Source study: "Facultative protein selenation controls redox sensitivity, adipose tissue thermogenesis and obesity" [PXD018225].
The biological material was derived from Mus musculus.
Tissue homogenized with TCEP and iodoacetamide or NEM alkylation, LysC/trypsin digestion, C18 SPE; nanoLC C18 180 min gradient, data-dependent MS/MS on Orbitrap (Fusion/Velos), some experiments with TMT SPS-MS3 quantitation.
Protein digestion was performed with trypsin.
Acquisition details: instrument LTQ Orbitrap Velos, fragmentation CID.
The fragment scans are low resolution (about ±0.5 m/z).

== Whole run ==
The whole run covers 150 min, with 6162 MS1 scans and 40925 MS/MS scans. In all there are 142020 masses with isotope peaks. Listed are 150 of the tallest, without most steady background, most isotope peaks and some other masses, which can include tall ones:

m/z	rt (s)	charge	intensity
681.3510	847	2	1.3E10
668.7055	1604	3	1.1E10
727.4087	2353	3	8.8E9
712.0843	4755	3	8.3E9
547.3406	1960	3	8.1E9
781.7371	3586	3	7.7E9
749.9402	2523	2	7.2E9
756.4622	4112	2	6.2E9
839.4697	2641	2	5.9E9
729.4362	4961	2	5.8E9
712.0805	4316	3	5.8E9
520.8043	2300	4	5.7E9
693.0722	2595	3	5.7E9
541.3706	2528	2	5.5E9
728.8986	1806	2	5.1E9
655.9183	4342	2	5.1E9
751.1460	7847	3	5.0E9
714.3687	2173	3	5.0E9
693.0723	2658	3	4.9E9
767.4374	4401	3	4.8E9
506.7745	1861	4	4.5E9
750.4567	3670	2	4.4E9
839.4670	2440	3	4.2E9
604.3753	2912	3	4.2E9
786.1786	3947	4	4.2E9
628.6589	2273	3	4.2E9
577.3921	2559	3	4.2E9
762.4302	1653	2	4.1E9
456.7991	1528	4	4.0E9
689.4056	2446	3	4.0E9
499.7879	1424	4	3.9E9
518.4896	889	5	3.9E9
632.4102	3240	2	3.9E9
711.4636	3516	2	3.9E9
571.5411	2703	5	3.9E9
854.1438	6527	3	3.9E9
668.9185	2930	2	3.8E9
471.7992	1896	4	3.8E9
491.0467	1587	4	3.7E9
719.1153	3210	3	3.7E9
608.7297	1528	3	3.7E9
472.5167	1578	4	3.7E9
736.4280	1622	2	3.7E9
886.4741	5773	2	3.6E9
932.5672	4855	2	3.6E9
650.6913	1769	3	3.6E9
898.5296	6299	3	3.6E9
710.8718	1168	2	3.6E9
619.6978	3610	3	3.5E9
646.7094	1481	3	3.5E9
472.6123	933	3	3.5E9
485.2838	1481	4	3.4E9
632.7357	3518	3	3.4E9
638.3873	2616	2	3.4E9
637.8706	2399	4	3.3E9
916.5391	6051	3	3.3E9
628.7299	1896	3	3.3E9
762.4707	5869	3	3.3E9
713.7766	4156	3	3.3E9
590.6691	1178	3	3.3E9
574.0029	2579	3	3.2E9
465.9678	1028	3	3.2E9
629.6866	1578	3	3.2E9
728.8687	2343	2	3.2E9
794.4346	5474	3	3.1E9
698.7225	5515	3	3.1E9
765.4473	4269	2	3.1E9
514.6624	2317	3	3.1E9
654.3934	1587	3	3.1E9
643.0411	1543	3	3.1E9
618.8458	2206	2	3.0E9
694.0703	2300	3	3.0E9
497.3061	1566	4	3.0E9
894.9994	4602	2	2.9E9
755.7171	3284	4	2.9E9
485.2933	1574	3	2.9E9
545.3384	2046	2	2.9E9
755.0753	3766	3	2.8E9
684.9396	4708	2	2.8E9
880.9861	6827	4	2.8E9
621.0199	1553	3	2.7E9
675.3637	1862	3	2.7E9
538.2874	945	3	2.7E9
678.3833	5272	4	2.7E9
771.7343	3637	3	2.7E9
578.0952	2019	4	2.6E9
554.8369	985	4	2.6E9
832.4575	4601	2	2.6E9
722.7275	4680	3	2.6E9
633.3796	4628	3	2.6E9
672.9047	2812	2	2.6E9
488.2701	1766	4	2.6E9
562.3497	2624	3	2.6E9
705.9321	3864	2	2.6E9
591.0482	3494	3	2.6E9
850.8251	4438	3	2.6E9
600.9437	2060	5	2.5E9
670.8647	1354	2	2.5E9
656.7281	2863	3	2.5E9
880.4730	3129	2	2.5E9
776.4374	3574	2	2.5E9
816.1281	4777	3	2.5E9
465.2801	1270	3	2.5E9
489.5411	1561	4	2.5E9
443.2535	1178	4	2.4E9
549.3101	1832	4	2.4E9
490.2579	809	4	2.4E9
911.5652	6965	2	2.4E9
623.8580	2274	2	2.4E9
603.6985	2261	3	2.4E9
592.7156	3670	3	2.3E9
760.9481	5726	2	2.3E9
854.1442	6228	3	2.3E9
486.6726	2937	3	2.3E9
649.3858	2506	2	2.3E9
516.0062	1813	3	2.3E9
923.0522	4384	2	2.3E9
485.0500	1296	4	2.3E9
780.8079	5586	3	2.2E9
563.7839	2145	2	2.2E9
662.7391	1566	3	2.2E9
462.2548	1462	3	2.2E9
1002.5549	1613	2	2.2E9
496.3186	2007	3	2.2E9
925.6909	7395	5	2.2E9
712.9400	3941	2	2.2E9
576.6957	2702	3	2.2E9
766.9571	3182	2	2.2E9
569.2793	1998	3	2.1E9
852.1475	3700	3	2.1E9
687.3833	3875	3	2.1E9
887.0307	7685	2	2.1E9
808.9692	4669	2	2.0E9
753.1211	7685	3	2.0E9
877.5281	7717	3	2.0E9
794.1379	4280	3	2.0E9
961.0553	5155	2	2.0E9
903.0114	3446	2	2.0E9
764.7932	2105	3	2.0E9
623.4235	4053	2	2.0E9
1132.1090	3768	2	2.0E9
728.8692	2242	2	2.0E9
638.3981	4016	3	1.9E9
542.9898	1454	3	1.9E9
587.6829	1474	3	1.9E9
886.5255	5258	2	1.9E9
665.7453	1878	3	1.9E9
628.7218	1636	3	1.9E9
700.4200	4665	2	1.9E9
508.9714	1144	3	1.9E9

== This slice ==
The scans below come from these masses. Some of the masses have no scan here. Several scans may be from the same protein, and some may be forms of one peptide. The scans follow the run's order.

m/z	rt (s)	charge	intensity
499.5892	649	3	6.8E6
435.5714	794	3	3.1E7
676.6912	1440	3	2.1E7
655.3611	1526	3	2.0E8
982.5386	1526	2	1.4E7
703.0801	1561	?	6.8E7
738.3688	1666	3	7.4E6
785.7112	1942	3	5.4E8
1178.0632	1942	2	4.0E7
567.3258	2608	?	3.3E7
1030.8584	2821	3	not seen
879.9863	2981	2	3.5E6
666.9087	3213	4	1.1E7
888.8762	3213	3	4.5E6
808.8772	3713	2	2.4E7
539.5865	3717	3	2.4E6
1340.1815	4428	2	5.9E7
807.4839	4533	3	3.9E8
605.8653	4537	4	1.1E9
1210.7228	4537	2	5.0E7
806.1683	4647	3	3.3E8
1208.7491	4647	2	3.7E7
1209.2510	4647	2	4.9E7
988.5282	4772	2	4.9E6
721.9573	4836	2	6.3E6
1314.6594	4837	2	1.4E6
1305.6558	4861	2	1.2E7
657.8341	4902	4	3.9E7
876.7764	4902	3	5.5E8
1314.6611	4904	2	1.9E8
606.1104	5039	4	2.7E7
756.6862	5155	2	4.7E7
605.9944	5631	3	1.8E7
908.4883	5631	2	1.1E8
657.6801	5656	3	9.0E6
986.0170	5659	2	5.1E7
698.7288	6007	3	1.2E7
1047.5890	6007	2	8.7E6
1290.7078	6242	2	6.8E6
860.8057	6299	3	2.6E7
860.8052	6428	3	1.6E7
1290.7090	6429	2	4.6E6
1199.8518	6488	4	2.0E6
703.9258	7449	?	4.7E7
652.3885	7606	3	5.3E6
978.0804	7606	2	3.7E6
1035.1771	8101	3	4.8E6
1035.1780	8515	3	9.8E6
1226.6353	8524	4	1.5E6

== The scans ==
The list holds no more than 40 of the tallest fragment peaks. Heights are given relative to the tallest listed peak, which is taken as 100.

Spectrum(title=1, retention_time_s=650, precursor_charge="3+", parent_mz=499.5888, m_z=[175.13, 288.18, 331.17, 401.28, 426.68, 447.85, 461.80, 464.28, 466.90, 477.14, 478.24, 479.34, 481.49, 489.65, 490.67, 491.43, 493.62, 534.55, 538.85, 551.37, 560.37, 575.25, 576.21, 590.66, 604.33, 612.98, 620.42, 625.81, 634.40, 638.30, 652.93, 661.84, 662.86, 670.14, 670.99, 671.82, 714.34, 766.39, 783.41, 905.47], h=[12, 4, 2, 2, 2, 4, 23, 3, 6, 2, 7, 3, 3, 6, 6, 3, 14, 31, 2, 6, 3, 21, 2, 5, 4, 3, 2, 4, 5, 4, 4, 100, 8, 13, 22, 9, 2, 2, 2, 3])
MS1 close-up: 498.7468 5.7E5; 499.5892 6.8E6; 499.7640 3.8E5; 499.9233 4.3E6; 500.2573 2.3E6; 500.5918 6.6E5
Proposed sequence: (+229.16)-SFSSQRPGMDR
Match confidence: 99%
Source protein: Protein PRRC2A (Prrc2a, Q7TSC1)
Peak labels: 175.13 is y1+, 288.18 is y5++, 461.80 is b6++, 464.28 is b2+, 478.24 is y4+, 493.62 is p-H2O+++, 538.85 is b8++, 551.37 is b3+, 575.25 is y5+, 576.21 is y5+ iso1, 604.33 is b9++, 620.42 is b4-H2O+, 638.30 is b4+, 661.84 is b10++, 714.34 is y6-NH3+, 766.39 is b5+, 905.47 is b6-NH3+

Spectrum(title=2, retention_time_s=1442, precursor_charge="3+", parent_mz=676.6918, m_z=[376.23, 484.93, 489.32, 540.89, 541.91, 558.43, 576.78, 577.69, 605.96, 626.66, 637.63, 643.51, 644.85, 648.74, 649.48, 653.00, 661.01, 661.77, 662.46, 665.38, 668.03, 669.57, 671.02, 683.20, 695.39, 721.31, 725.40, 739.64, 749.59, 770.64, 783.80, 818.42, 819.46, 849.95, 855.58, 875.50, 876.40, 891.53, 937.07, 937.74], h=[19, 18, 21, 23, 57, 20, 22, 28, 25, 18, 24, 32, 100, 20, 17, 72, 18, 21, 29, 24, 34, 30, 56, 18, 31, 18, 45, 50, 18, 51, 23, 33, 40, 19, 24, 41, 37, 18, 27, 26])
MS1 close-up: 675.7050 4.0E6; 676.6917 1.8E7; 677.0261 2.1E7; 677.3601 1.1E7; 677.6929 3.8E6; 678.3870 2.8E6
Proposed sequence: (+229.16)-AVGTPGANAGGAGPGISAMSR
Match confidence: 90%
Source protein: Protein PRRC2A (Prrc2a, Q7TSC1)
Peak labels: 376.23 is y3-NH3+, 541.91 is b11++, 558.43 is b4+, 577.69 is b12++, 605.96 is b13++, 671.02 is p-H2O+++, 683.20 is b15++, 721.31 is y7+, 739.64 is b16++, 818.42 is y8+, 875.50 is y9+

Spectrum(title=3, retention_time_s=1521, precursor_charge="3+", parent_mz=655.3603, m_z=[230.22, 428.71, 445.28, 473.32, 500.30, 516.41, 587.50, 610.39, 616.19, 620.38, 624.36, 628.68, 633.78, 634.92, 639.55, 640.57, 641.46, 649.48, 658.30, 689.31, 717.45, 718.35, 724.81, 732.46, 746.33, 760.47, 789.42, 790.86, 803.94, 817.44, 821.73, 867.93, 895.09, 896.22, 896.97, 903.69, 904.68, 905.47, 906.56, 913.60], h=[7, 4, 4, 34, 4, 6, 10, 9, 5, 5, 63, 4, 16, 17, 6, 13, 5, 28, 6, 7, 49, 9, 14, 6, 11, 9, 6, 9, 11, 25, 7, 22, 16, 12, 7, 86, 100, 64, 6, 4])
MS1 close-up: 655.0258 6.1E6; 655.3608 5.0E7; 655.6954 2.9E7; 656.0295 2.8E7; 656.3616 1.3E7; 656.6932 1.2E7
Proposed sequence: (+229.16)-TNAAAMNMGRPFPK(+229.16)
Match confidence: 99%
Source protein: La-related protein 4 (Larp4, Q8BWW4)
Peak labels: 445.28 is b2+, 473.32 is y2+, 516.41 is b3+, 587.50 is b4+, 620.38 is y3+, 624.36 is b10++, 640.57 is b5-H2O+, 649.48 is p-H2O+++, 658.30 is b5+, 689.31 is y10++, 717.45 is y4+, 718.35 is y4+ iso1, 724.81 is y11++, 746.33 is b12++, 760.47 is y12++, 789.42 is b6+, 817.44 is y13++, 903.69 is b7+, 913.60 is y6-NH3+

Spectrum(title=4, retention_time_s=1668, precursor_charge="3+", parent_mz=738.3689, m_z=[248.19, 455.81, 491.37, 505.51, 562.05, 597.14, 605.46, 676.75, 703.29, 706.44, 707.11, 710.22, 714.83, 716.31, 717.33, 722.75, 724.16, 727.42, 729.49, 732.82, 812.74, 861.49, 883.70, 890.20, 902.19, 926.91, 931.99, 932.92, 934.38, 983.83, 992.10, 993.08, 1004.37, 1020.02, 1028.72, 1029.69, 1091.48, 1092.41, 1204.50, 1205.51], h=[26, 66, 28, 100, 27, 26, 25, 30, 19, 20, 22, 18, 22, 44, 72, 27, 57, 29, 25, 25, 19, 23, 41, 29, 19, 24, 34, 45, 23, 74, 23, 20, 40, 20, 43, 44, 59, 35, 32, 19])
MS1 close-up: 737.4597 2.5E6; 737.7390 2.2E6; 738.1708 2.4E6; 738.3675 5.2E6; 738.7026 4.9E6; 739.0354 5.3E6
Proposed sequence: (+229.16)-GGSHTIQVISGC(+125.05)EVGSDGR
Match confidence: 99%
Source protein: H-2 class I histocompatibility antigen, K-B alpha chain (H2-K1, P01901)
Peak labels: 455.81 is b7++, 491.37 is y5+, 505.51 is b8++, 562.05 is b9++, 605.46 is b10++, 716.31 is y13++, 812.74 is b13++, 926.91 is y17-NH3++ or y17-H2O++, 934.38 is b16++, 1004.37 is y9+, 1020.02 is b18++, 1091.48 is y10+, 1092.41 is y10+ iso1, 1204.50 is y11+, 1205.51 is y11+ iso1

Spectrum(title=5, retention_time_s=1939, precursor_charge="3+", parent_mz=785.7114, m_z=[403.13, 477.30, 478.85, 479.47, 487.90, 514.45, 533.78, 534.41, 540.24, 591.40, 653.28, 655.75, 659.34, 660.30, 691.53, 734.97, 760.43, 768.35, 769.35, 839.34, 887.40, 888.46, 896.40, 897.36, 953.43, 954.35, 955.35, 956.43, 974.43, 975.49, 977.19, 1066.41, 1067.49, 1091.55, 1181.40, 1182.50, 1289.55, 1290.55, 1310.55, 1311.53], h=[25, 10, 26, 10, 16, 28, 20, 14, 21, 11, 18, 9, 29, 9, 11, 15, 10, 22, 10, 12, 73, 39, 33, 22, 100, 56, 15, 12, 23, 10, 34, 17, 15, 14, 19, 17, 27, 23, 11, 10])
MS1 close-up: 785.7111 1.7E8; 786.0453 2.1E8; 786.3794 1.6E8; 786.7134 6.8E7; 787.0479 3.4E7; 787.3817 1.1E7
Proposed sequence: (+229.16)-AATGEEVSAEDLGGADLHC(+125.05)R
Match confidence: 99%
Source protein: Methylcrotonoyl-CoA carboxylase beta chain, mitochondrial (Mccc2, Q3ULD5)
Peak labels: 403.13 is y2+, 477.30 is y8++, 487.90 is b8++, 533.78 is y9++, 540.24 is y3+, 591.40 is y10++, 653.28 is y4+, 655.75 is y11++, 659.34 is b5+, 660.30 is b5+ iso1, 691.53 is y12++, 734.97 is y13++, 768.35 is y5+, 769.35 is y5+ iso1, 839.34 is y6+, 887.40 is b7+, 888.46 is b7+ iso1, 896.40 is y7+, 897.36 is y7+ iso1, 953.43 is y8+, 954.35 is y8+ iso1, 974.43 is b8+, 975.49 is b8+ iso1, 977.19 is b18++, 1066.41 is y9+, 1181.40 is y10+, 1182.50 is y10+ iso1, 1289.55 is b11+, 1290.55 is b11+ iso1, 1310.55 is y11+, 1311.53 is y11+ iso1

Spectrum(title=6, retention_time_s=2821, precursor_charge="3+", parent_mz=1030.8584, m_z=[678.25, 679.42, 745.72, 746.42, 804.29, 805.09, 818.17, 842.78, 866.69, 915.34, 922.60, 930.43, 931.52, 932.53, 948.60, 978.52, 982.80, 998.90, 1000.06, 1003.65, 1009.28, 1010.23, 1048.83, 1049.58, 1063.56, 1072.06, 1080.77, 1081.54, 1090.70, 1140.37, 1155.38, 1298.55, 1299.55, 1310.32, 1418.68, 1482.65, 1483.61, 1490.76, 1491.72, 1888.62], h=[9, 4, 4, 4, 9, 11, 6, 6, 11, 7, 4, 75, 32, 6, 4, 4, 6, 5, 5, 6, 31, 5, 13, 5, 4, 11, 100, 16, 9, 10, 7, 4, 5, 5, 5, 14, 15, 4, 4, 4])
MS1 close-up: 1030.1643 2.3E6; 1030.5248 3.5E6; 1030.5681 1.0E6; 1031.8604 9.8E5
Proposed sequence: (+229.16)-AGMAAIADPHSQLDPNSM(+15.99)YQELQK(+229.16) selected as M+1
Match confidence: 50%
Also possible: (+229.16)-AGMAAIADPHSQLDP(+15.99)NSMYQELQK(+229.16) selected as M+1 [5%]; none of these [45%]
Source protein: Long-chain fatty acid transport protein 1 (Slc27a1, Q60714), if the peptide is right
Peak labels, taking the likeliest candidate: 746.42 is y4+, 804.29 is b14++, 930.43 is b8+, 931.52 is b8+ iso1, 1080.77 is y16++, 1482.65 is y10+, 1483.61 is y10+ iso1

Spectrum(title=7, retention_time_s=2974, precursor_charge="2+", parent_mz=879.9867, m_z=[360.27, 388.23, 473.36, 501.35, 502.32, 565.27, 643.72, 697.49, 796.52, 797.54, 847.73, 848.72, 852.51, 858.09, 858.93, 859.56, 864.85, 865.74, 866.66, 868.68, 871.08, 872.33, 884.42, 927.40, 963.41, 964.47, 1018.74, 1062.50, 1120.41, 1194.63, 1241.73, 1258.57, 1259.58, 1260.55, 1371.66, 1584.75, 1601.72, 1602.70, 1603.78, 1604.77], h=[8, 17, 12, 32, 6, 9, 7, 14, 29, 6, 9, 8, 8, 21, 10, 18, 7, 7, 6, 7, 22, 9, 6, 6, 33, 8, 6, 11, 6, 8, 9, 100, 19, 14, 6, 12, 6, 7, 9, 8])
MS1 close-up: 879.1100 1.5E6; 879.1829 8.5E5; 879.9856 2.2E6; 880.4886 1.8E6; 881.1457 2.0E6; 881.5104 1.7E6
Proposed sequence: (+229.16)-GTIPVVPTAEFQDR
Match confidence: 99%
Source protein: Glutamate dehydrogenase 1, mitochondrial (Glud1, P26443)
Peak labels: 360.27 is a2+, 388.23 is b2+, 473.36 is a3+, 501.35 is b3+, 502.32 is b3+ iso1, 565.27 is y4+, 697.49 is b5+, 796.52 is b6+, 797.54 is b6+ iso1, 871.08 is p-H2O++, 963.41 is y8+, 964.47 is y8+ iso1, 1062.50 is y9+, 1194.63 is b10+, 1258.57 is y11+, 1259.58 is y11+ iso1, 1371.66 is y12+, 1584.75 is b13+

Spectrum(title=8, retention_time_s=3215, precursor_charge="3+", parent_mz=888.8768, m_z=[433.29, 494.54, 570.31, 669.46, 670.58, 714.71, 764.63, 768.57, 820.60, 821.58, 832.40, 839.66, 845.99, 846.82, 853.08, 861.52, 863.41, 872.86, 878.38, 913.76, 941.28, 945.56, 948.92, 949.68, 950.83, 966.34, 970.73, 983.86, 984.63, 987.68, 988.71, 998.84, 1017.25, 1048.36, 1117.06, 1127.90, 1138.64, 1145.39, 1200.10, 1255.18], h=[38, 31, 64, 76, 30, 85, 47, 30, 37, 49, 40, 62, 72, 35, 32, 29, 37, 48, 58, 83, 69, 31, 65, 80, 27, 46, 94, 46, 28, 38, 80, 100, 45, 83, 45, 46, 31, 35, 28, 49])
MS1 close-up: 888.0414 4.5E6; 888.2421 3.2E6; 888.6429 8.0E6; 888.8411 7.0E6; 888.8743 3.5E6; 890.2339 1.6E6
Proposed sequence: (+229.16)-EK(+229.16)VGDITILVNNAAVVHGK(+229.16)
Match confidence: 99%
Source protein: Short-chain dehydrogenase/reductase 3 (Dhrs3, O88876)
Peak labels: 433.29 is y2+, 494.54 is b5++, 570.31 is y3+, 669.46 is y4+, 670.58 is y4+ iso1, 714.71 is b9++, 768.57 is y5+, 839.66 is y6+ or y14++, 878.38 is b12++, 913.76 is b13++, 948.92 is b14++, 987.68 is b5+, 998.84 is b15++, 1048.36 is b16++, 1117.06 is b17++, 1138.64 is y9+, 1145.39 is b18++

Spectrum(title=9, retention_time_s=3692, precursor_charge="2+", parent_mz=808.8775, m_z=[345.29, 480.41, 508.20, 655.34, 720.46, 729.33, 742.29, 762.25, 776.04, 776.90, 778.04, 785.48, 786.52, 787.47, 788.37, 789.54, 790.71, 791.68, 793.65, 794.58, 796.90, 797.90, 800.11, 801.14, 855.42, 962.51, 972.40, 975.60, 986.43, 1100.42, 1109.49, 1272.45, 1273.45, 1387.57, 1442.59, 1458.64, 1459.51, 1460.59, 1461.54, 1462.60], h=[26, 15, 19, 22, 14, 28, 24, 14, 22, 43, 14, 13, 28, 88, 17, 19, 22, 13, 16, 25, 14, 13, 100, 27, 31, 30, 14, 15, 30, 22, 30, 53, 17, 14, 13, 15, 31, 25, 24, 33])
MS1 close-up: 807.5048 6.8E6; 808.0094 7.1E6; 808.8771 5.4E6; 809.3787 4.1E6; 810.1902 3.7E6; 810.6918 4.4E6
Proposed sequence: (+229.16)-DYFSLMNC(+125.05)NR
Match confidence: 99%
Source protein: Iron-sulfur cluster co-chaperone protein HscB (Hscb, Q8K3A0)
Peak labels: 345.29 is b1+, 508.20 is b2+, 655.34 is b3+, 742.29 is b4+, 762.25 is y5+, 800.11 is p-H2O++, 855.42 is b5+, 962.51 is y7+, 986.43 is b6+, 1100.42 is b7+, 1109.49 is y8+, 1272.45 is y9+, 1273.45 is y9+ iso1, 1442.59 is b9+

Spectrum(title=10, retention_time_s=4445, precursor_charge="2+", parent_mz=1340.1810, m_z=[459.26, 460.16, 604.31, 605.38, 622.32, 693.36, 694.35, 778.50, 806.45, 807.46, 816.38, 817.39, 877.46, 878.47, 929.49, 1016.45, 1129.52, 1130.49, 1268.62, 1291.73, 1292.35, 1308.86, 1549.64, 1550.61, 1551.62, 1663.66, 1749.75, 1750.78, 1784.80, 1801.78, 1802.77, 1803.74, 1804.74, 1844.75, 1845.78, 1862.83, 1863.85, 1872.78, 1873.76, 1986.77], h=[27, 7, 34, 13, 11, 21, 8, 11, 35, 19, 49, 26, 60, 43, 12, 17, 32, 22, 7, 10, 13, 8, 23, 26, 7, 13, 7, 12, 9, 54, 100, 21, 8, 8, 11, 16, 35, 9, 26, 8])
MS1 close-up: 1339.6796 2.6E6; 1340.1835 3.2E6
Proposed sequence: (+229.16)-GGDYALAPGSQTSDLSLPDC(+125.05)K(+229.16) selected as M+1
Match confidence: 99%
Source protein: H-2 class I histocompatibility antigen, K-B alpha chain (H2-K1, P01901)
Peak labels: 459.26 is b3+, 460.16 is b3+ iso1, 604.31 is y2+, 605.38 is y2+ iso1, 622.32 is b4+, 693.36 is b5+, 694.35 is b5+ iso1, 778.50 is a6+, 806.45 is b6+, 807.46 is b6+ iso1, 816.38 is y4+, 817.39 is y4+ iso1, 877.46 is b7+, 878.47 is b7+ iso1, 929.49 is y5+, 1016.45 is y6+, 1129.52 is y7+, 1130.49 is y7+ iso1, 1549.64 is b14+, 1550.61 is b14+ iso1, 1749.75 is b16+, 1784.80 is y14-NH3+, 1801.78 is y14+, 1844.75 is b17-H2O+, 1862.83 is b17+, 1872.78 is y15+

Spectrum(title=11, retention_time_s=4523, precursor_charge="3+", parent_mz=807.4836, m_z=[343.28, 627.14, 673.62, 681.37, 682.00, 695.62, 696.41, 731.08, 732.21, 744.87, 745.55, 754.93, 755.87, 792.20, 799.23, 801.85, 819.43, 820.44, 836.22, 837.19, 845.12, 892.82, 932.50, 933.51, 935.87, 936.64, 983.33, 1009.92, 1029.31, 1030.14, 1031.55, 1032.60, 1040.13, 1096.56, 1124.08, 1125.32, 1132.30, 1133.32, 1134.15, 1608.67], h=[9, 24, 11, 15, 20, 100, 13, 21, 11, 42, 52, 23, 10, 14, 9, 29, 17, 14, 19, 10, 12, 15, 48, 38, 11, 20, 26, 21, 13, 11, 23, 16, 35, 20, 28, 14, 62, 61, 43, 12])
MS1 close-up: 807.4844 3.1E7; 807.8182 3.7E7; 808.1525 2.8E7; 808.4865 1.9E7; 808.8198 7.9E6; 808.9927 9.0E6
Proposed sequence: (+229.16)-IIK(+229.16)PC(+125.05)NHVLSLSFPIR
Match confidence: 99%
Source protein: Glutamate dehydrogenase 1, mitochondrial (Glud1, P26443)
Peak labels: 343.28 is b1+, 627.14 is b6++, 695.62 is b7++, 744.87 is b8++, 819.43 is y7+, 836.22 is b10-H2O++, 845.12 is b10++, 932.50 is y8+, 983.33 is y14++, 1009.92 is b13-H2O++ or b13-NH3++, 1031.55 is y9+, 1032.60 is y9+ iso1, 1124.08 is b15++

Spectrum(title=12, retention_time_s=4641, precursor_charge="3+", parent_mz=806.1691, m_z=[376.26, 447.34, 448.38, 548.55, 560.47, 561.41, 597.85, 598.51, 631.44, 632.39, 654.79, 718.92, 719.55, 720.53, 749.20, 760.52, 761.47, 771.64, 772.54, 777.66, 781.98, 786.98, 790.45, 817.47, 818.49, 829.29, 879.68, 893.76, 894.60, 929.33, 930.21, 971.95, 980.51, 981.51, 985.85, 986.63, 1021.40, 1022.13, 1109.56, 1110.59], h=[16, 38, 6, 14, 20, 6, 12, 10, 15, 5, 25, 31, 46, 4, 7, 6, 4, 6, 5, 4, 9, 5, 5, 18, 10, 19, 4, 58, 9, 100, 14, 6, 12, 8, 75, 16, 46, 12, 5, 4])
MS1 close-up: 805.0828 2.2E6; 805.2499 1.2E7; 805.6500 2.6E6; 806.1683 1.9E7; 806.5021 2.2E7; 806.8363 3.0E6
Proposed sequence: (+229.16)-K(+229.16)LAPVQVLEYGEAIAK(+229.16)
Match confidence: 99%
Source protein: Sorbin and SH3 domain-containing protein 1 (Sorbs1, Q62417)
Peak labels: 376.26 is y1+, 447.34 is y2+, 448.38 is y2+ iso1, 548.55 is b6++, 560.47 is y3+, 561.41 is y3+ iso1, 597.85 is b7++, 631.44 is y4+, 632.39 is y4+ iso1, 654.79 is b8++, 718.92 is b9++, 760.52 is y5+, 771.64 is b3+, 817.47 is y6+, 818.49 is y6+ iso1, 829.29 is b11++, 893.76 is b12++, 929.33 is b13++, 980.51 is y7+, 981.51 is y7+ iso1, 985.85 is b14++, 1021.40 is b15++, 1109.56 is y8+, 1110.59 is y8+ iso1

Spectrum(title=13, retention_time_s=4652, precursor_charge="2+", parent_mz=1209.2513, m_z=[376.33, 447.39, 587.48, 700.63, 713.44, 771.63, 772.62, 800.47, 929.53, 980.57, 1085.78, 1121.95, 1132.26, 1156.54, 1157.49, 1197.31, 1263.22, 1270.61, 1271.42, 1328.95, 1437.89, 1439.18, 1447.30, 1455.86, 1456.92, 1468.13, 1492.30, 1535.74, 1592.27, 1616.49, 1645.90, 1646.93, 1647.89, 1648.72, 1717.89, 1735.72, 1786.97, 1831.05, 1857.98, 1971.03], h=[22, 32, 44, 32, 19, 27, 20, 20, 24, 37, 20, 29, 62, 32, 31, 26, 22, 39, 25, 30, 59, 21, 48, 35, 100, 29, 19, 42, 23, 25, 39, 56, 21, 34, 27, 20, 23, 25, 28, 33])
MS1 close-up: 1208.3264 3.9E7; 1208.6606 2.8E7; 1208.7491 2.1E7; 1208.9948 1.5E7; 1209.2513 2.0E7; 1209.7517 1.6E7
Compared with scan 12, the neutral mass is about 1.00 Da heavier. Recurring here: that scan's b3+, b13++, y1+, y2+ and y7+.
Proposed sequence: (+229.16)-K(+229.16)LAPVQ(+0.98)VLEYGEAIAK(+229.16)
Match confidence: 85%
Also possible: (+229.16)-K(+229.16)LAPVQVLEYGEAIAK(+229.16) selected as M+1 [5%]
Source protein: Sorbin and SH3 domain-containing protein 1 (Sorbs1, Q62417)
Peak labels, taking the likeliest candidate: 376.33 is y1+, 447.39 is y2+, 587.48 is b1+, 700.63 is b2+, 771.63 is b3+, 800.47 is y6-NH3+, 929.53 is b13++, 980.57 is y7+, 1437.89 is b9+, 1646.93 is y13+, 1647.89 is y13+ iso1, 1717.89 is y14+, 1786.97 is b12+, 1831.05 is y15+, 1857.98 is b13+, 1971.03 is b14+

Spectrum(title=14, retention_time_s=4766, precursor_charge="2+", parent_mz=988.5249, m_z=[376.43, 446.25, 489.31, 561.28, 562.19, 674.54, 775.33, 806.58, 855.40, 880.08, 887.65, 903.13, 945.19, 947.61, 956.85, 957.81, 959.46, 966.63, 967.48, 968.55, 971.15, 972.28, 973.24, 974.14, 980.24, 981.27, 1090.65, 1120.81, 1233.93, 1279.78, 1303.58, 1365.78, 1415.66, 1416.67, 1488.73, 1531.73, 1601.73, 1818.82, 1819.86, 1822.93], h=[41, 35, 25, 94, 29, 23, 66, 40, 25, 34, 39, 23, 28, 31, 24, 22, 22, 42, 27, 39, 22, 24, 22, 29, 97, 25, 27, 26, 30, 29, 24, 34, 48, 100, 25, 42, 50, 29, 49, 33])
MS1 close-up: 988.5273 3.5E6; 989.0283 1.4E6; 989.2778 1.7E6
Proposed sequence: (+229.16)-TDDLSNDVC(+125.05)AVLK(+229.16)
Match confidence: 98%
Source protein: Serine/threonine-protein kinase N2 (Pkn2, Q8BWW9)
Peak labels: 376.43 is y1+, 446.25 is b2+, 489.31 is y2+, 561.28 is b3+, 562.19 is b3+ iso1, 674.54 is b4+, 887.65 is y5+, 972.28 is b7-H2O+, 1415.66 is y10+

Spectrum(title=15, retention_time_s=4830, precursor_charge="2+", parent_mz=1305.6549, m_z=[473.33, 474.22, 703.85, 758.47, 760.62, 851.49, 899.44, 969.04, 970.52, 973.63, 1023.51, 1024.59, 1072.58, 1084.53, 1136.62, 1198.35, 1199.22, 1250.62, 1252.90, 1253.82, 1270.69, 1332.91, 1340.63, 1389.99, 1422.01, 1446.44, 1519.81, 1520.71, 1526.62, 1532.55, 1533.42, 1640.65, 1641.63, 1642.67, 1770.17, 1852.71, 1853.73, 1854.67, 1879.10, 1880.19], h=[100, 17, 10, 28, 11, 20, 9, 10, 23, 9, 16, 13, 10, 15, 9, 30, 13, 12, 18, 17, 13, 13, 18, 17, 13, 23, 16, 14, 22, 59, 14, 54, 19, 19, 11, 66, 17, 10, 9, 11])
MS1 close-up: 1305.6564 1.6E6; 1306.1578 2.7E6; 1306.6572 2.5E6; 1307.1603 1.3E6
Proposed sequence: (+229.16)-C(+125.05)VGVGESD(-18.01)GSIWNPDGIDPK(+229.16)
Match confidence: 15%
Also possible: (+229.16)-C(+125.05)VGVGES(-18.01)DGSIWNPDGIDPK(+229.16) [15%]; (+229.16)-C(+125.05)VGVGESDGS(-18.01)IWNPDGIDPK(+229.16) [5%]; none of these [65%]
Source protein: Glutamate dehydrogenase 1, mitochondrial (Glud1, P26443), if the peptide is right
Peak labels, taking the likeliest candidate: 473.33 is y2+, 474.22 is y2+ iso1, 758.47 is y5+, 899.44 is b6+, 970.52 is y7+, 1084.53 is y8+, 1270.69 is y9+, 1340.63 is b11+, 1526.62 is b12+, 1640.65 is b13+, 1641.63 is b13+ iso1, 1852.71 is b15+, 1853.73 is b15+ iso1

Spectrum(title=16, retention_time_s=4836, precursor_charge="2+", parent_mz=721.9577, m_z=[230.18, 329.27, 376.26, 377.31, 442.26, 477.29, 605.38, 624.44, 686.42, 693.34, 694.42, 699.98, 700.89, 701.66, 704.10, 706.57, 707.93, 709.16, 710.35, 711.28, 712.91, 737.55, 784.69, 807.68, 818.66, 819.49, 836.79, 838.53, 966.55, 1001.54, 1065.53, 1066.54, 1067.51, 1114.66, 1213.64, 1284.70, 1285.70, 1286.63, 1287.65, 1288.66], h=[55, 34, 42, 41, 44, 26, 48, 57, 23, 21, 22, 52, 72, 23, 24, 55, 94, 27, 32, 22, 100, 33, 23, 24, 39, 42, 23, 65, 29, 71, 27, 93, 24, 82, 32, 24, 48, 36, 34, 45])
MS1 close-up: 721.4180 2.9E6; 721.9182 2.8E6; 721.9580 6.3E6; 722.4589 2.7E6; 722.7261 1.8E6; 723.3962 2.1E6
Proposed sequence: (+229.16)-VLYTLFTK(+229.16)
Match confidence: 99%
Source protein: Beta-parvin (Parvb, Q9ES46)
Peak labels: 329.27 is b1+, 376.26 is y1+, 442.26 is b2+, 477.29 is y2+, 605.38 is b3+, 624.44 is y3+, 706.57 is b4+, 712.91 is p-H2O++, 737.55 is y4+, 819.49 is b5+, 838.53 is y5+, 966.55 is b6+, 1001.54 is y6+, 1114.66 is y7+

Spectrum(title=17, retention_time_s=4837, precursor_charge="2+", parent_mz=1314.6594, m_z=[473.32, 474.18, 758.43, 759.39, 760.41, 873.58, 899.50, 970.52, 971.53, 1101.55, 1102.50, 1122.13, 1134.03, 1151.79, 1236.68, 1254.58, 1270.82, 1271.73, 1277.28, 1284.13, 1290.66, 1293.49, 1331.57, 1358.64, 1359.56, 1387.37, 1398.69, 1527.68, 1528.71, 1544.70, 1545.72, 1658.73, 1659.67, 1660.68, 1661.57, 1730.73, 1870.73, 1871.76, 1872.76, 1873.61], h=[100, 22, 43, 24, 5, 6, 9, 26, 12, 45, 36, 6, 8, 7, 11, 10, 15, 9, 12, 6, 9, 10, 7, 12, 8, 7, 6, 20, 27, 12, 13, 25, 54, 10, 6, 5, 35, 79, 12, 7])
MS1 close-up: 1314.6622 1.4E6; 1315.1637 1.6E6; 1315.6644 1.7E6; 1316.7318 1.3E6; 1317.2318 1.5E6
Proposed sequence: (+229.16)-C(+125.05)VGVGESDGSIWNPDGIDPK(+229.16)
Match confidence: 90%
Source protein: Glutamate dehydrogenase 1, mitochondrial (Glud1, P26443)
Peak labels: 473.32 is y2+, 474.18 is y2+ iso1, 758.43 is y5+, 759.39 is y5+ iso1, 873.58 is y6+, 899.50 is b6+, 970.52 is y7+, 971.53 is y7+ iso1, 1101.55 is b8+, 1102.50 is b8+ iso1, 1270.82 is y9+, 1271.73 is y9+ iso1, 1358.64 is b11+, 1359.56 is b11+ iso1, 1527.68 is y12+, 1544.70 is b12+, 1545.72 is b12+ iso1, 1658.73 is b13+, 1870.73 is b15+

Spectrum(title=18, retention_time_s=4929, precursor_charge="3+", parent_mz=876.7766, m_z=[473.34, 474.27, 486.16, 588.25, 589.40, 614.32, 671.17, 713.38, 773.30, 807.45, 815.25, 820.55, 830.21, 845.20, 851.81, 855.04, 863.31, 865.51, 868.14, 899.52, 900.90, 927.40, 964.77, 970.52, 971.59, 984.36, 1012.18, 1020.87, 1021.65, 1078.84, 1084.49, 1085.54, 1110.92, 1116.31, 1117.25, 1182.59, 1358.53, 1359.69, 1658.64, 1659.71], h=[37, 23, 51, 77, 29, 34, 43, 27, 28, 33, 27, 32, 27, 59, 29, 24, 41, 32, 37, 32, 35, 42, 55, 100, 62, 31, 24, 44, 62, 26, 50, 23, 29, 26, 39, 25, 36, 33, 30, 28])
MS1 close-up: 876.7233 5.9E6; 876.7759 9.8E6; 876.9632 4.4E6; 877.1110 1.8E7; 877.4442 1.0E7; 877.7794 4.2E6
Same neutral mass as scan 17, at another charge, but 2 min later. The peaks in common include scan 17's b6+, b11+, b13+, y2+ and y7+.
Proposed sequence: (+229.16)-C(+125.05)VGVGESDGSIWNPDGIDPK(+229.16)
Match confidence: 90%
Source protein: Glutamate dehydrogenase 1, mitochondrial (Glud1, P26443)
Peak labels: 473.34 is y2+, 588.25 is y3+, 589.40 is y3+ iso1, 614.32 is b3+, 713.38 is b4+, 773.30 is b12++, 830.21 is b13++, 865.51 is y14++, 899.52 is b6+, 964.77 is b16++, 970.52 is y7+, 971.59 is y7+ iso1, 1012.18 is b17-H2O++, 1020.87 is b17++, 1078.84 is b18++, 1084.49 is y8+, 1085.54 is y8+ iso1, 1358.53 is b11+, 1359.69 is b11+ iso1, 1658.64 is b13+, 1659.71 is b13+ iso1

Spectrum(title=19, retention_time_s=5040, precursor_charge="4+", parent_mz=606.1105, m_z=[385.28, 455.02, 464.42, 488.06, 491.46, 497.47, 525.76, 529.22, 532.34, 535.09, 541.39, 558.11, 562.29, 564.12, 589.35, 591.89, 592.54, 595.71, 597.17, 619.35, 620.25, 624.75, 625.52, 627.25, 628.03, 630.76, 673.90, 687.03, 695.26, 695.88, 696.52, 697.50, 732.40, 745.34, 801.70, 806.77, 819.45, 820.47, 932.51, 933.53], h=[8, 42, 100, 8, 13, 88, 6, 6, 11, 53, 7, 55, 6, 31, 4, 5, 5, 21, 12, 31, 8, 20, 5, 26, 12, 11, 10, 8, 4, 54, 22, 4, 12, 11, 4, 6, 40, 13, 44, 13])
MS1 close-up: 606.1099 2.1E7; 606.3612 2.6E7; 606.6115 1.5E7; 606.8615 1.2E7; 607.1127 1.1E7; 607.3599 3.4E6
Compared with scan 11, the neutral mass is about 0.98 Da heavier. The peaks in common include scan 11's b6++, b7++, b8++, y7+ and y8+.
Proposed sequence: (+229.16)-IIK(+229.16)PC(+125.05)N(+0.98)HVLSLSFPIR
Match confidence: 90%
Source protein: Glutamate dehydrogenase 1, mitochondrial (Glud1, P26443)
Peak labels: 385.28 is y3+, 497.47 is b8+++, 532.34 is y4+, 535.09 is b9+++, 564.12 is b10+++, 619.35 is y5+, 620.25 is y5+ iso1, 627.25 is b6++, 630.76 is b12+++, 695.88 is b7++, 732.40 is y6+, 745.34 is b8++, 819.45 is y7+, 820.47 is y7+ iso1, 932.51 is y8+, 933.53 is y8+ iso1

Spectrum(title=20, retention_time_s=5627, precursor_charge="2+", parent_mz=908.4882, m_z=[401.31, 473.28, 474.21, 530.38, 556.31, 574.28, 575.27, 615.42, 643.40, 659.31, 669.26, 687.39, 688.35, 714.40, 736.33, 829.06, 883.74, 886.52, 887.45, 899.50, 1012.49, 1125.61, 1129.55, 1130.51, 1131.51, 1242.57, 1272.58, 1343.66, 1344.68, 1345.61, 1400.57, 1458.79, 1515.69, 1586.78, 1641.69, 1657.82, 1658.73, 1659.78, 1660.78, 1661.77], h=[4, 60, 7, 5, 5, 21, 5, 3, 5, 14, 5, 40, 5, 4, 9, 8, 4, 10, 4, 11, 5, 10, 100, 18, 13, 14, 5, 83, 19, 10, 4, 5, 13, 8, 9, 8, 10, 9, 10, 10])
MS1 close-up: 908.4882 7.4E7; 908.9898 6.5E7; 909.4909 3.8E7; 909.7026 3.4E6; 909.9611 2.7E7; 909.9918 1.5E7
Proposed sequence: (+229.16)-AGDTIPC(+125.05)IFQAVAR
Match confidence: 99%
Source protein: Long-chain fatty acid transport protein 1 (Slc27a1, Q60714)
Peak labels: 473.28 is b3+, 474.21 is b3+ iso1, 556.31 is b4-H2O+, 574.28 is b4+, 575.27 is b4+ iso1, 659.31 is a5+, 669.26 is b5-H2O+, 687.39 is b5+, 688.35 is b5+ iso1, 899.50 is p-H2O++, 1012.49 is b7+, 1125.61 is b8+, 1129.55 is y9+, 1130.51 is y9+ iso1, 1242.57 is y10+, 1272.58 is b9+, 1343.66 is y11+, 1344.68 is y11+ iso1, 1400.57 is b10+, 1458.79 is y12+, 1515.69 is y13+, 1641.69 is b13+

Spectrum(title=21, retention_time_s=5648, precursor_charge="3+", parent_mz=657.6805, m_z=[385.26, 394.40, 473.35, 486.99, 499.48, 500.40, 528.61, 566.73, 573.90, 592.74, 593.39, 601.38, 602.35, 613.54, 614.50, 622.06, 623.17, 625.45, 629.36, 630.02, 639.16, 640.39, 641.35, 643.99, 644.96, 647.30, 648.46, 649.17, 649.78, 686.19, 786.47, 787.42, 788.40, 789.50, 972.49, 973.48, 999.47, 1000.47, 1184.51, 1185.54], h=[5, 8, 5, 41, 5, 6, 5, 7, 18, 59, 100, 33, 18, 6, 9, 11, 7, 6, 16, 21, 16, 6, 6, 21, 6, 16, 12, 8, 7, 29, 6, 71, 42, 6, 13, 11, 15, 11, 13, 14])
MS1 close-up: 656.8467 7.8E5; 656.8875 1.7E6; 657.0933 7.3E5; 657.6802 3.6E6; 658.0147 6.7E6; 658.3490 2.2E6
Proposed sequence: (+229.16)-NSAVWPDPEVFDPLR
Match confidence: 90%
Source protein: Cytochrome P450 4B1 (Cyp4b1, Q64462)
Peak labels: 385.26 is y3+, 486.99 is y8++, 592.74 is y10++, 601.38 is b4+, 613.54 is b9++, 629.36 is y5-H2O+, 647.30 is y5+, 686.19 is y11++, 787.42 is b5+, 788.40 is b5+ iso1, 972.49 is y8+, 973.48 is y8+ iso1, 999.47 is b7+, 1000.47 is b7+ iso1, 1184.51 is y10+

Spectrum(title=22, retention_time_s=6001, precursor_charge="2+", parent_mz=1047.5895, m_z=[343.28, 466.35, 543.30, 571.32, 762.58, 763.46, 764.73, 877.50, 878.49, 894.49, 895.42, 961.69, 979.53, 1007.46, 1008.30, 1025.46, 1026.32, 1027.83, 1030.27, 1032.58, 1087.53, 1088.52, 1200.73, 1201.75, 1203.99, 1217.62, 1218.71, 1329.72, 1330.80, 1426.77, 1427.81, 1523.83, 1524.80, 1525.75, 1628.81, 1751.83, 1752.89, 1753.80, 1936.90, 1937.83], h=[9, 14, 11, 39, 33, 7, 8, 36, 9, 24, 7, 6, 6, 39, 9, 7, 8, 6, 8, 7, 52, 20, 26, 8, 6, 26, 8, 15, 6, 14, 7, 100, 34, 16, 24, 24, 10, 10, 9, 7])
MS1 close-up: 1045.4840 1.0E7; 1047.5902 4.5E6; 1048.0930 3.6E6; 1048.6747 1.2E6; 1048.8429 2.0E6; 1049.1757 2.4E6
Proposed sequence: (+229.16)-LC(+125.05)PPELPIPGSGLPPPR
Match confidence: 99%
Source protein: Multifunctional protein CAD (Cad, B2RQC6)
Peak labels: 343.28 is b1+, 466.35 is y4+, 543.30 is a2+, 571.32 is b2+, 762.58 is y15++, 877.50 is y9+, 878.49 is y9+ iso1, 894.49 is b5+, 895.42 is b5+ iso1, 979.53 is a6+, 1007.46 is b6+, 1008.30 is b6+ iso1, 1087.53 is y11+, 1088.52 is y11+ iso1, 1200.73 is y12+, 1201.75 is y12+ iso1, 1217.62 is b8+, 1218.71 is b8+ iso1, 1329.72 is y13+, 1330.80 is y13+ iso1, 1426.77 is y14+, 1427.81 is y14+ iso1, 1523.83 is y15+, 1524.80 is y15+ iso1, 1628.81 is b13+, 1751.83 is y16+, 1752.89 is y16+ iso1

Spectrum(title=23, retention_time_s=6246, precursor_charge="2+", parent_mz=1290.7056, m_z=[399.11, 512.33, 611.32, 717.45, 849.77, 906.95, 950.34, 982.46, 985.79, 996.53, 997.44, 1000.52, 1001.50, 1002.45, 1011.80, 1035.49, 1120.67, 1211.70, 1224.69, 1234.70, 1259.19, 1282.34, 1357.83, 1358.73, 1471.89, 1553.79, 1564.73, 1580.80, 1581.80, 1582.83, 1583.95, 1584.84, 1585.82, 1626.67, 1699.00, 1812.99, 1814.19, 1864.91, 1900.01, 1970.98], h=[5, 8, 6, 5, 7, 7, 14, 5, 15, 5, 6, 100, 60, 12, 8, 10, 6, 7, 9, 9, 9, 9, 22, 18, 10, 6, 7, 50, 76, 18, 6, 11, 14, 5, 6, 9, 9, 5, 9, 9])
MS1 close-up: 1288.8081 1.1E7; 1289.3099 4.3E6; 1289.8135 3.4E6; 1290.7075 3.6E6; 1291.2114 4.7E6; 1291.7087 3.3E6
Proposed sequence: (+42.01)-AC(+125.05)GLVASNLNLK(+229.16)PGEC(+125.05)LK(+229.16)
Match confidence: 99%
Source protein: Galectin-1 (Lgals1, P16045)
Peak labels: 399.11 is b3+, 512.33 is b4+, 611.32 is b5+, 717.45 is y3+, 849.77 is y10++, 906.95 is y11++, 950.34 is y12++, 982.46 is y6-H2O+, 985.79 is y13++, 996.53 is b9+, 1000.52 is y6+, 1001.50 is y6+ iso1, 1035.49 is y14++, 1357.83 is y7+, 1358.73 is y7+ iso1, 1580.80 is b12+, 1584.84 is y9+, 1585.82 is y9+ iso1

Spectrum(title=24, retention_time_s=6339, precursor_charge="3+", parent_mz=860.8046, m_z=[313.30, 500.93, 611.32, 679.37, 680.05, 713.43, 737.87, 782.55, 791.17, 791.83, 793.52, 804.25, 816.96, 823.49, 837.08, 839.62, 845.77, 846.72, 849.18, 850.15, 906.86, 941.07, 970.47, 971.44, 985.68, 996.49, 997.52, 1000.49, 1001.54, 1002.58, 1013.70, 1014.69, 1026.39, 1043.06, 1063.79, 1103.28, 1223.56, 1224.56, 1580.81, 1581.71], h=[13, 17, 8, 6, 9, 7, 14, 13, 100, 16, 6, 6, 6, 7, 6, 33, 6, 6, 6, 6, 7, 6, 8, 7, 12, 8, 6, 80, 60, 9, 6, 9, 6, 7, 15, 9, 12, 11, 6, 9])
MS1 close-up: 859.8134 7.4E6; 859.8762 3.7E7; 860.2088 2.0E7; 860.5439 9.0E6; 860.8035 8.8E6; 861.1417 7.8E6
The same neutral mass as scan 23, at another charge, but 2 min later. Recurring here: scan 23's b5+, b9+, b12+, y6+, y11++ and y13++.
Proposed sequence: (+42.01)-AC(+125.05)GLVASNLNLK(+229.16)PGEC(+125.05)LK(+229.16)
Match confidence: 99%
Source protein: Galectin-1 (Lgals1, P16045)
Peak labels: 500.93 is y6++, 611.32 is b5+, 679.37 is y7++, 791.17 is b12++, 823.49 is y17+++, 839.62 is b13++, 906.86 is y11++, 941.07 is y12-H2O++, 985.68 is y13++, 996.49 is b9+, 997.52 is b9+ iso1, 1000.49 is y6+, 1001.54 is y6+ iso1, 1103.28 is b17++, 1223.56 is b11+, 1224.56 is b11+ iso1, 1580.81 is b12+

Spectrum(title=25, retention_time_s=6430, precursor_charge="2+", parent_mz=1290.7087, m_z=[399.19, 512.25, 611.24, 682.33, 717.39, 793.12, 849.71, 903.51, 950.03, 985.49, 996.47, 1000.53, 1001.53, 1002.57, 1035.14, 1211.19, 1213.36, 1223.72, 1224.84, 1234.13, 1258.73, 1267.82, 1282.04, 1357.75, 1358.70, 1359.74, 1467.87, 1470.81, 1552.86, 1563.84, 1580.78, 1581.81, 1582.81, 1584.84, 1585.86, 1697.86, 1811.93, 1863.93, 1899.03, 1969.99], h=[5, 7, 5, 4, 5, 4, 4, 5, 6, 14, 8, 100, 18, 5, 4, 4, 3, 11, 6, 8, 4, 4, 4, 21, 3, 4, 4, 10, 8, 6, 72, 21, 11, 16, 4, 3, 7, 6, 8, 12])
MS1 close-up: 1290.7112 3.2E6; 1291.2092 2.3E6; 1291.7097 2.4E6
The same precursor as scan 23, but 3 min later. The peaks in common include scan 23's y3+, y6+, y7+, y9+, y10++, y12++, y13++ and y14++.
Proposed sequence: (+42.01)-AC(+125.05)GLVASNLNLK(+229.16)PGEC(+125.05)LK(+229.16)
Match confidence: 99%
Source protein: Galectin-1 (Lgals1, P16045)
Peak labels: 399.19 is b3+, 512.25 is b4+, 611.24 is b5+, 682.33 is b6+, 717.39 is y3+, 793.12 is y9++, 849.71 is y10++, 903.51 is y5+, 950.03 is y12++, 985.49 is y13++, 996.47 is b9+, 1000.53 is y6+, 1001.53 is y6+ iso1, 1035.14 is y14++, 1223.72 is b11+, 1224.84 is b11+ iso1, 1234.13 is y17++, 1357.75 is y7+, 1358.70 is y7+ iso1, 1470.81 is y8+, 1552.86 is a12+, 1563.84 is b12-NH3+, 1580.78 is b12+, 1581.81 is b12+ iso1, 1584.84 is y9+, 1585.86 is y9+ iso1, 1697.86 is y10+, 1811.93 is y11+, 1863.93 is b15+, 1899.03 is y12+, 1969.99 is y13+

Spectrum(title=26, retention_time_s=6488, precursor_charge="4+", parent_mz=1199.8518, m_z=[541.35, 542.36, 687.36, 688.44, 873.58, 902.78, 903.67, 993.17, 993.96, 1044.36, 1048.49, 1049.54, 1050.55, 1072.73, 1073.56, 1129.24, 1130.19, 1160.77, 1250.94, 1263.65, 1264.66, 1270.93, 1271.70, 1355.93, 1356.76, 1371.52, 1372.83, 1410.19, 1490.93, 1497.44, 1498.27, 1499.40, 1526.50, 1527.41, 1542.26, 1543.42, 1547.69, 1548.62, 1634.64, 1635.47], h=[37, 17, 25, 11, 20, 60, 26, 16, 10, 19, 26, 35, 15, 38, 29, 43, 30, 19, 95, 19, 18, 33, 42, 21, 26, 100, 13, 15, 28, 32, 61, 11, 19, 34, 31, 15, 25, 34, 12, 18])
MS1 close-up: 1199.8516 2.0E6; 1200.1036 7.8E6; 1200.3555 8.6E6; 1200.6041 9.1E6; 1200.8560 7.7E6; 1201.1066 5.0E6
Proposed sequence: (+229.16)-VNEDTMEPLRDSEGLC(+125.05)IPC(+125.05)QPGEPGLLVGQINQQDPLRR
Match confidence: 60%
Also possible: none of these [40%]
Source protein: Long-chain fatty acid transport protein 1 (Slc27a1, Q60714), if the peptide is right
Peak labels: 541.35 is y4+, 542.36 is y4+ iso1, 687.36 is b4+, 688.44 is b4+ iso1, 873.58 is b13++, 902.78 is y16++, 1044.36 is y19++, 1048.49 is b7+, 1072.73 is b16++, 1129.24 is b17++, 1270.93 is y22++, 1355.93 is b20++, 1497.44 is b23++, 1526.50 is y26++, 1634.64 is y28++

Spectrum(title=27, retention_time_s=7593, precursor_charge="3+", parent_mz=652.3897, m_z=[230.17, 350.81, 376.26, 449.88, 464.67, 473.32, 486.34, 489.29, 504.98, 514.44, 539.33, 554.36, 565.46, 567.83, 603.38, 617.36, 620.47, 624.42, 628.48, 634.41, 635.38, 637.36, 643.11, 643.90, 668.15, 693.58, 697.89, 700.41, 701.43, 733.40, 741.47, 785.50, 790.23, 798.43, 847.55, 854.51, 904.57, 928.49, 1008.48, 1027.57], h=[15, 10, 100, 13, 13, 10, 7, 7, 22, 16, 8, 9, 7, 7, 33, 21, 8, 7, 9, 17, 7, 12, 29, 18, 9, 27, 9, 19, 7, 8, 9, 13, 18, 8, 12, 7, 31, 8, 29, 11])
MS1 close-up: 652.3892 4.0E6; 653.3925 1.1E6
Proposed sequence: (+229.16)-VPFLVLEC(+125.05)PNLK(+229.16)
Match confidence: 99%
Source protein: Oligosaccharyltransferase complex subunit OSTC (Ostc, Q78XF5)
Peak labels: 350.81 is y4++, 376.26 is y1+, 449.88 is b6++, 464.67 is y5++, 489.29 is y2+, 514.44 is b7++, 603.38 is y3+, 628.48 is b8++, 700.41 is y4+, 701.43 is y4+ iso1, 785.50 is b5+, 928.49 is y5+, 1027.57 is b7+

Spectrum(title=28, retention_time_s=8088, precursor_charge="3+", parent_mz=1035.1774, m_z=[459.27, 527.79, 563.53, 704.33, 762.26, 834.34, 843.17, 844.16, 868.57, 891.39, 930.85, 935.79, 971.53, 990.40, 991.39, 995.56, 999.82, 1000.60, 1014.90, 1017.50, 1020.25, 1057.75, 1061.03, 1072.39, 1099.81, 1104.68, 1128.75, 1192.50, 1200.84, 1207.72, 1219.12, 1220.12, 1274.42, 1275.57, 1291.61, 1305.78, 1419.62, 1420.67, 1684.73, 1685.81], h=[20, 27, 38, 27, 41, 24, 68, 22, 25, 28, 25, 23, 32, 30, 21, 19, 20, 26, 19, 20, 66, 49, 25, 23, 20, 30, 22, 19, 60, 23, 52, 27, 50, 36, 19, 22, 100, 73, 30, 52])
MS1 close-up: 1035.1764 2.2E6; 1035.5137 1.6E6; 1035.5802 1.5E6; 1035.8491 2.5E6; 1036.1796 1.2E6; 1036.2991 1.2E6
Proposed sequence: (+229.16)-IC(+125.05)DPGLTSFEPEALGNLVEGMDFHR selected as M+2
Match confidence: 85%
Also possible: none of these [15%]
Source protein: Calcium/calmodulin-dependent protein kinase type II subunit beta (Camk2b, P28652)
Peak labels: 459.27 is y3+, 527.79 is b7++, 762.26 is y6+, 834.34 is y15-NH3++ or y15-H2O++, 843.17 is y15++, 891.39 is y7+, 990.40 is y8+, 991.39 is y8+ iso1, 999.82 is b16++, 1274.42 is y11+, 1275.57 is y11+ iso1, 1684.73 is y15+

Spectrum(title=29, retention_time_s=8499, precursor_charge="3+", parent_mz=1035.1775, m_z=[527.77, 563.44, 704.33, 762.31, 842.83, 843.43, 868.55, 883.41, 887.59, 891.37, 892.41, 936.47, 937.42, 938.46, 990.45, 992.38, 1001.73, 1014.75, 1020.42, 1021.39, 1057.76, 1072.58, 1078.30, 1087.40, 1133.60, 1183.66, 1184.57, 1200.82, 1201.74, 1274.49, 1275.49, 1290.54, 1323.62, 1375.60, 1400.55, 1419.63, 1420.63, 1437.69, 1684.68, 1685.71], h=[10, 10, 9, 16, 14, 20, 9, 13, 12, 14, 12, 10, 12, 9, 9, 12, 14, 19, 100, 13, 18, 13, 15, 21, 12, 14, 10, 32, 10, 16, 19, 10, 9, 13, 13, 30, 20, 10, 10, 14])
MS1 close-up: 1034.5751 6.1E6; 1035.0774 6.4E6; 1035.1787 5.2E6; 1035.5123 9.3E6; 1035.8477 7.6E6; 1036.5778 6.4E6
Proposed sequence: (+229.16)-IC(+125.05)DPGLTSFEPEALGNLVEGMDFHR selected as M+2
Match confidence: 60%
Also possible: none of these [40%]
Source protein: Calcium/calmodulin-dependent protein kinase type II subunit beta (Camk2b, P28652), if the peptide is right
Peak labels: 762.31 is y6+, 842.83 is y15++, 891.37 is y7+, 990.45 is y8+, 1274.49 is y11+, 1684.68 is y15+

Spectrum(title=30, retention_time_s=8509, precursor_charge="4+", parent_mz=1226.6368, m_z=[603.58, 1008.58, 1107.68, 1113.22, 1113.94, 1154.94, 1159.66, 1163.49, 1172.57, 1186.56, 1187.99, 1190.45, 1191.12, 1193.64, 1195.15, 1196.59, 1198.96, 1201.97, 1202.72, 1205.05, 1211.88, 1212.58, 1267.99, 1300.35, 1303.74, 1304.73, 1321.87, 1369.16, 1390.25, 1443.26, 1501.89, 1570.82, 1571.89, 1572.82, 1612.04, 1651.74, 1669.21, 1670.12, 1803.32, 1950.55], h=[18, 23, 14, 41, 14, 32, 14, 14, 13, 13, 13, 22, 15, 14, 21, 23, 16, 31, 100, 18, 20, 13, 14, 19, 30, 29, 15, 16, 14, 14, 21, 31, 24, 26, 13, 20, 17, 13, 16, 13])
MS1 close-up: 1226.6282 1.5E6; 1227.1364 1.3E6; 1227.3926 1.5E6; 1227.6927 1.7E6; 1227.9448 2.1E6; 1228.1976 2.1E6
Proposed sequence: not identified

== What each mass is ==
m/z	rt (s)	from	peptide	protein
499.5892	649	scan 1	(+229.16)-SFSSQRPGMDR	Prrc2a
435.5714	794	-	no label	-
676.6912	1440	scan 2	(+229.16)-AVGTPGANAGGAGPGISAMSR	Prrc2a
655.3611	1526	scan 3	(+229.16)-TNAAAMNMGRPFPK(+229.16)	Larp4
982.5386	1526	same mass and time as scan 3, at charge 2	(+229.16)-TNAAAMNMGRPFPK(+229.16)	Larp4
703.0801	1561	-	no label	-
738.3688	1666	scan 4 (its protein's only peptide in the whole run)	(+229.16)-GGSHTIQVISGC(+125.05)EVGSDGR	H2-K1 (rests on one peptide)
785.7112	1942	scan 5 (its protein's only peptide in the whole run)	(+229.16)-AATGEEVSAEDLGGADLHC(+125.05)R	Mccc2 (rests on one peptide)
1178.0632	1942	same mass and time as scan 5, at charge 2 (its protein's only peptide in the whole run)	(+229.16)-AATGEEVSAEDLGGADLHC(+125.05)R	Mccc2 (rests on one peptide)
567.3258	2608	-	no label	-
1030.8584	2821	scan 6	(+229.16)-AGMAAIADPHSQLDPNSM(+15.99)YQELQK(+229.16) selected as M+1 (uncertain)	Slc27a1, if the peptide is right
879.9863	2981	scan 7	(+229.16)-GTIPVVPTAEFQDR	Glud1
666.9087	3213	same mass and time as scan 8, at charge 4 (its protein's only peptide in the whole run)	(+229.16)-EK(+229.16)VGDITILVNNAAVVHGK(+229.16)	Dhrs3 (rests on one peptide)
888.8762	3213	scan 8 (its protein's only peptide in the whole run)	(+229.16)-EK(+229.16)VGDITILVNNAAVVHGK(+229.16)	Dhrs3 (rests on one peptide)
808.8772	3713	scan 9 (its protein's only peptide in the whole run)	(+229.16)-DYFSLMNC(+125.05)NR	Hscb (rests on one peptide)
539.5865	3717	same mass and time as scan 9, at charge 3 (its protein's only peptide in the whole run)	(+229.16)-DYFSLMNC(+125.05)NR	Hscb (rests on one peptide)
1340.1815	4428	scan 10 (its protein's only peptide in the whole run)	(+229.16)-GGDYALAPGSQTSDLSLPDC(+125.05)K(+229.16) selected as M+1	H2-K1 (rests on one peptide)
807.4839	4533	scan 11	(+229.16)-IIK(+229.16)PC(+125.05)NHVLSLSFPIR	Glud1
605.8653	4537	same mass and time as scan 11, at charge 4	(+229.16)-IIK(+229.16)PC(+125.05)NHVLSLSFPIR	Glud1
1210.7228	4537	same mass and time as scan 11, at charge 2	(+229.16)-IIK(+229.16)PC(+125.05)NHVLSLSFPIR	Glud1
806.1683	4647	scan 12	(+229.16)-K(+229.16)LAPVQVLEYGEAIAK(+229.16)	Sorbs1
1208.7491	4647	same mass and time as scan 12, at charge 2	(+229.16)-K(+229.16)LAPVQVLEYGEAIAK(+229.16)	Sorbs1
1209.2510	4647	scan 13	(+229.16)-K(+229.16)LAPVQ(+0.98)VLEYGEAIAK(+229.16)	Sorbs1
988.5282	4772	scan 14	(+229.16)-TDDLSNDVC(+125.05)AVLK(+229.16)	Pkn2
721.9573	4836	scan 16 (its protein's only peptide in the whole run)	(+229.16)-VLYTLFTK(+229.16)	Parvb (rests on one peptide)
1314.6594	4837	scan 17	(+229.16)-C(+125.05)VGVGESDGSIWNPDGIDPK(+229.16)	Glud1
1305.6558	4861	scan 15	(+229.16)-C(+125.05)VGVGESD(-18.01)GSIWNPDGIDPK(+229.16) (only a guess)	Glud1, if the peptide is right
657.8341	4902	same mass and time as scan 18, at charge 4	(+229.16)-C(+125.05)VGVGESDGSIWNPDGIDPK(+229.16)	Glud1
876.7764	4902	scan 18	(+229.16)-C(+125.05)VGVGESDGSIWNPDGIDPK(+229.16)	Glud1
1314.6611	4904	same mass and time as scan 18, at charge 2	(+229.16)-C(+125.05)VGVGESDGSIWNPDGIDPK(+229.16)	Glud1
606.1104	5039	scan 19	(+229.16)-IIK(+229.16)PC(+125.05)N(+0.98)HVLSLSFPIR	Glud1
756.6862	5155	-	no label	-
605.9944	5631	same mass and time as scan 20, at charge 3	(+229.16)-AGDTIPC(+125.05)IFQAVAR	Slc27a1
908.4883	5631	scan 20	(+229.16)-AGDTIPC(+125.05)IFQAVAR	Slc27a1
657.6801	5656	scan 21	(+229.16)-NSAVWPDPEVFDPLR	Cyp4b1
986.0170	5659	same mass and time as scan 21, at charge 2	(+229.16)-NSAVWPDPEVFDPLR	Cyp4b1
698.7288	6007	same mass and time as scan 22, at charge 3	(+229.16)-LC(+125.05)PPELPIPGSGLPPPR	Cad
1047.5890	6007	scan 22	(+229.16)-LC(+125.05)PPELPIPGSGLPPPR	Cad
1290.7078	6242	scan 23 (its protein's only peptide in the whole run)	(+42.01)-AC(+125.05)GLVASNLNLK(+229.16)PGEC(+125.05)LK(+229.16)	Lgals1 (rests on one peptide)
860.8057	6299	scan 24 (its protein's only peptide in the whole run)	(+42.01)-AC(+125.05)GLVASNLNLK(+229.16)PGEC(+125.05)LK(+229.16)	Lgals1 (rests on one peptide)
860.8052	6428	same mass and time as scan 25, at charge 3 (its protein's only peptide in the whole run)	(+42.01)-AC(+125.05)GLVASNLNLK(+229.16)PGEC(+125.05)LK(+229.16)	Lgals1 (rests on one peptide)
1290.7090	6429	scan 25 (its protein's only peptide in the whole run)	(+42.01)-AC(+125.05)GLVASNLNLK(+229.16)PGEC(+125.05)LK(+229.16)	Lgals1 (rests on one peptide)
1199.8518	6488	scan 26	(+229.16)-VNEDTMEPLRDSEGLC(+125.05)IPC(+125.05)QPGEPGLLVGQINQQDPLRR (uncertain)	Slc27a1, if the peptide is right
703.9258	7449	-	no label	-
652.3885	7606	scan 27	(+229.16)-VPFLVLEC(+125.05)PNLK(+229.16)	Ostc
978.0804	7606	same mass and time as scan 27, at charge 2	(+229.16)-VPFLVLEC(+125.05)PNLK(+229.16)	Ostc
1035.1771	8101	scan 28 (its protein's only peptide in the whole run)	(+229.16)-IC(+125.05)DPGLTSFEPEALGNLVEGMDFHR selected as M+2	Camk2b (rests on one peptide)
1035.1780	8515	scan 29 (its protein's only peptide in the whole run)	(+229.16)-IC(+125.05)DPGLTSFEPEALGNLVEGMDFHR selected as M+2 (uncertain)	Camk2b, if the peptide is right (rests on one peptide)
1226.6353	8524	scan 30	no label	-

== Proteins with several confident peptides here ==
- Scans 1 and 2: 2 peptides of Protein PRRC2A (Prrc2a, Q7TSC1). These scans cover residues 1346-1366 and 1380-1390 of its 2158 residues.
- Scans 4 and 10: 2 peptides of H-2 class I histocompatibility antigen, K-B alpha chain (H2-K1, P01901). These scans cover residues 111-129 and 339-359 of its 369 residues.
- Scans 7, 11, 17, 18 and 19: 3 peptides of Glutamate dehydrogenase 1, mitochondrial (Glud1, P26443). These scans cover residues 108-123, 327-346 and 483-496 of its 558 residues. Scan 15 may belong here too.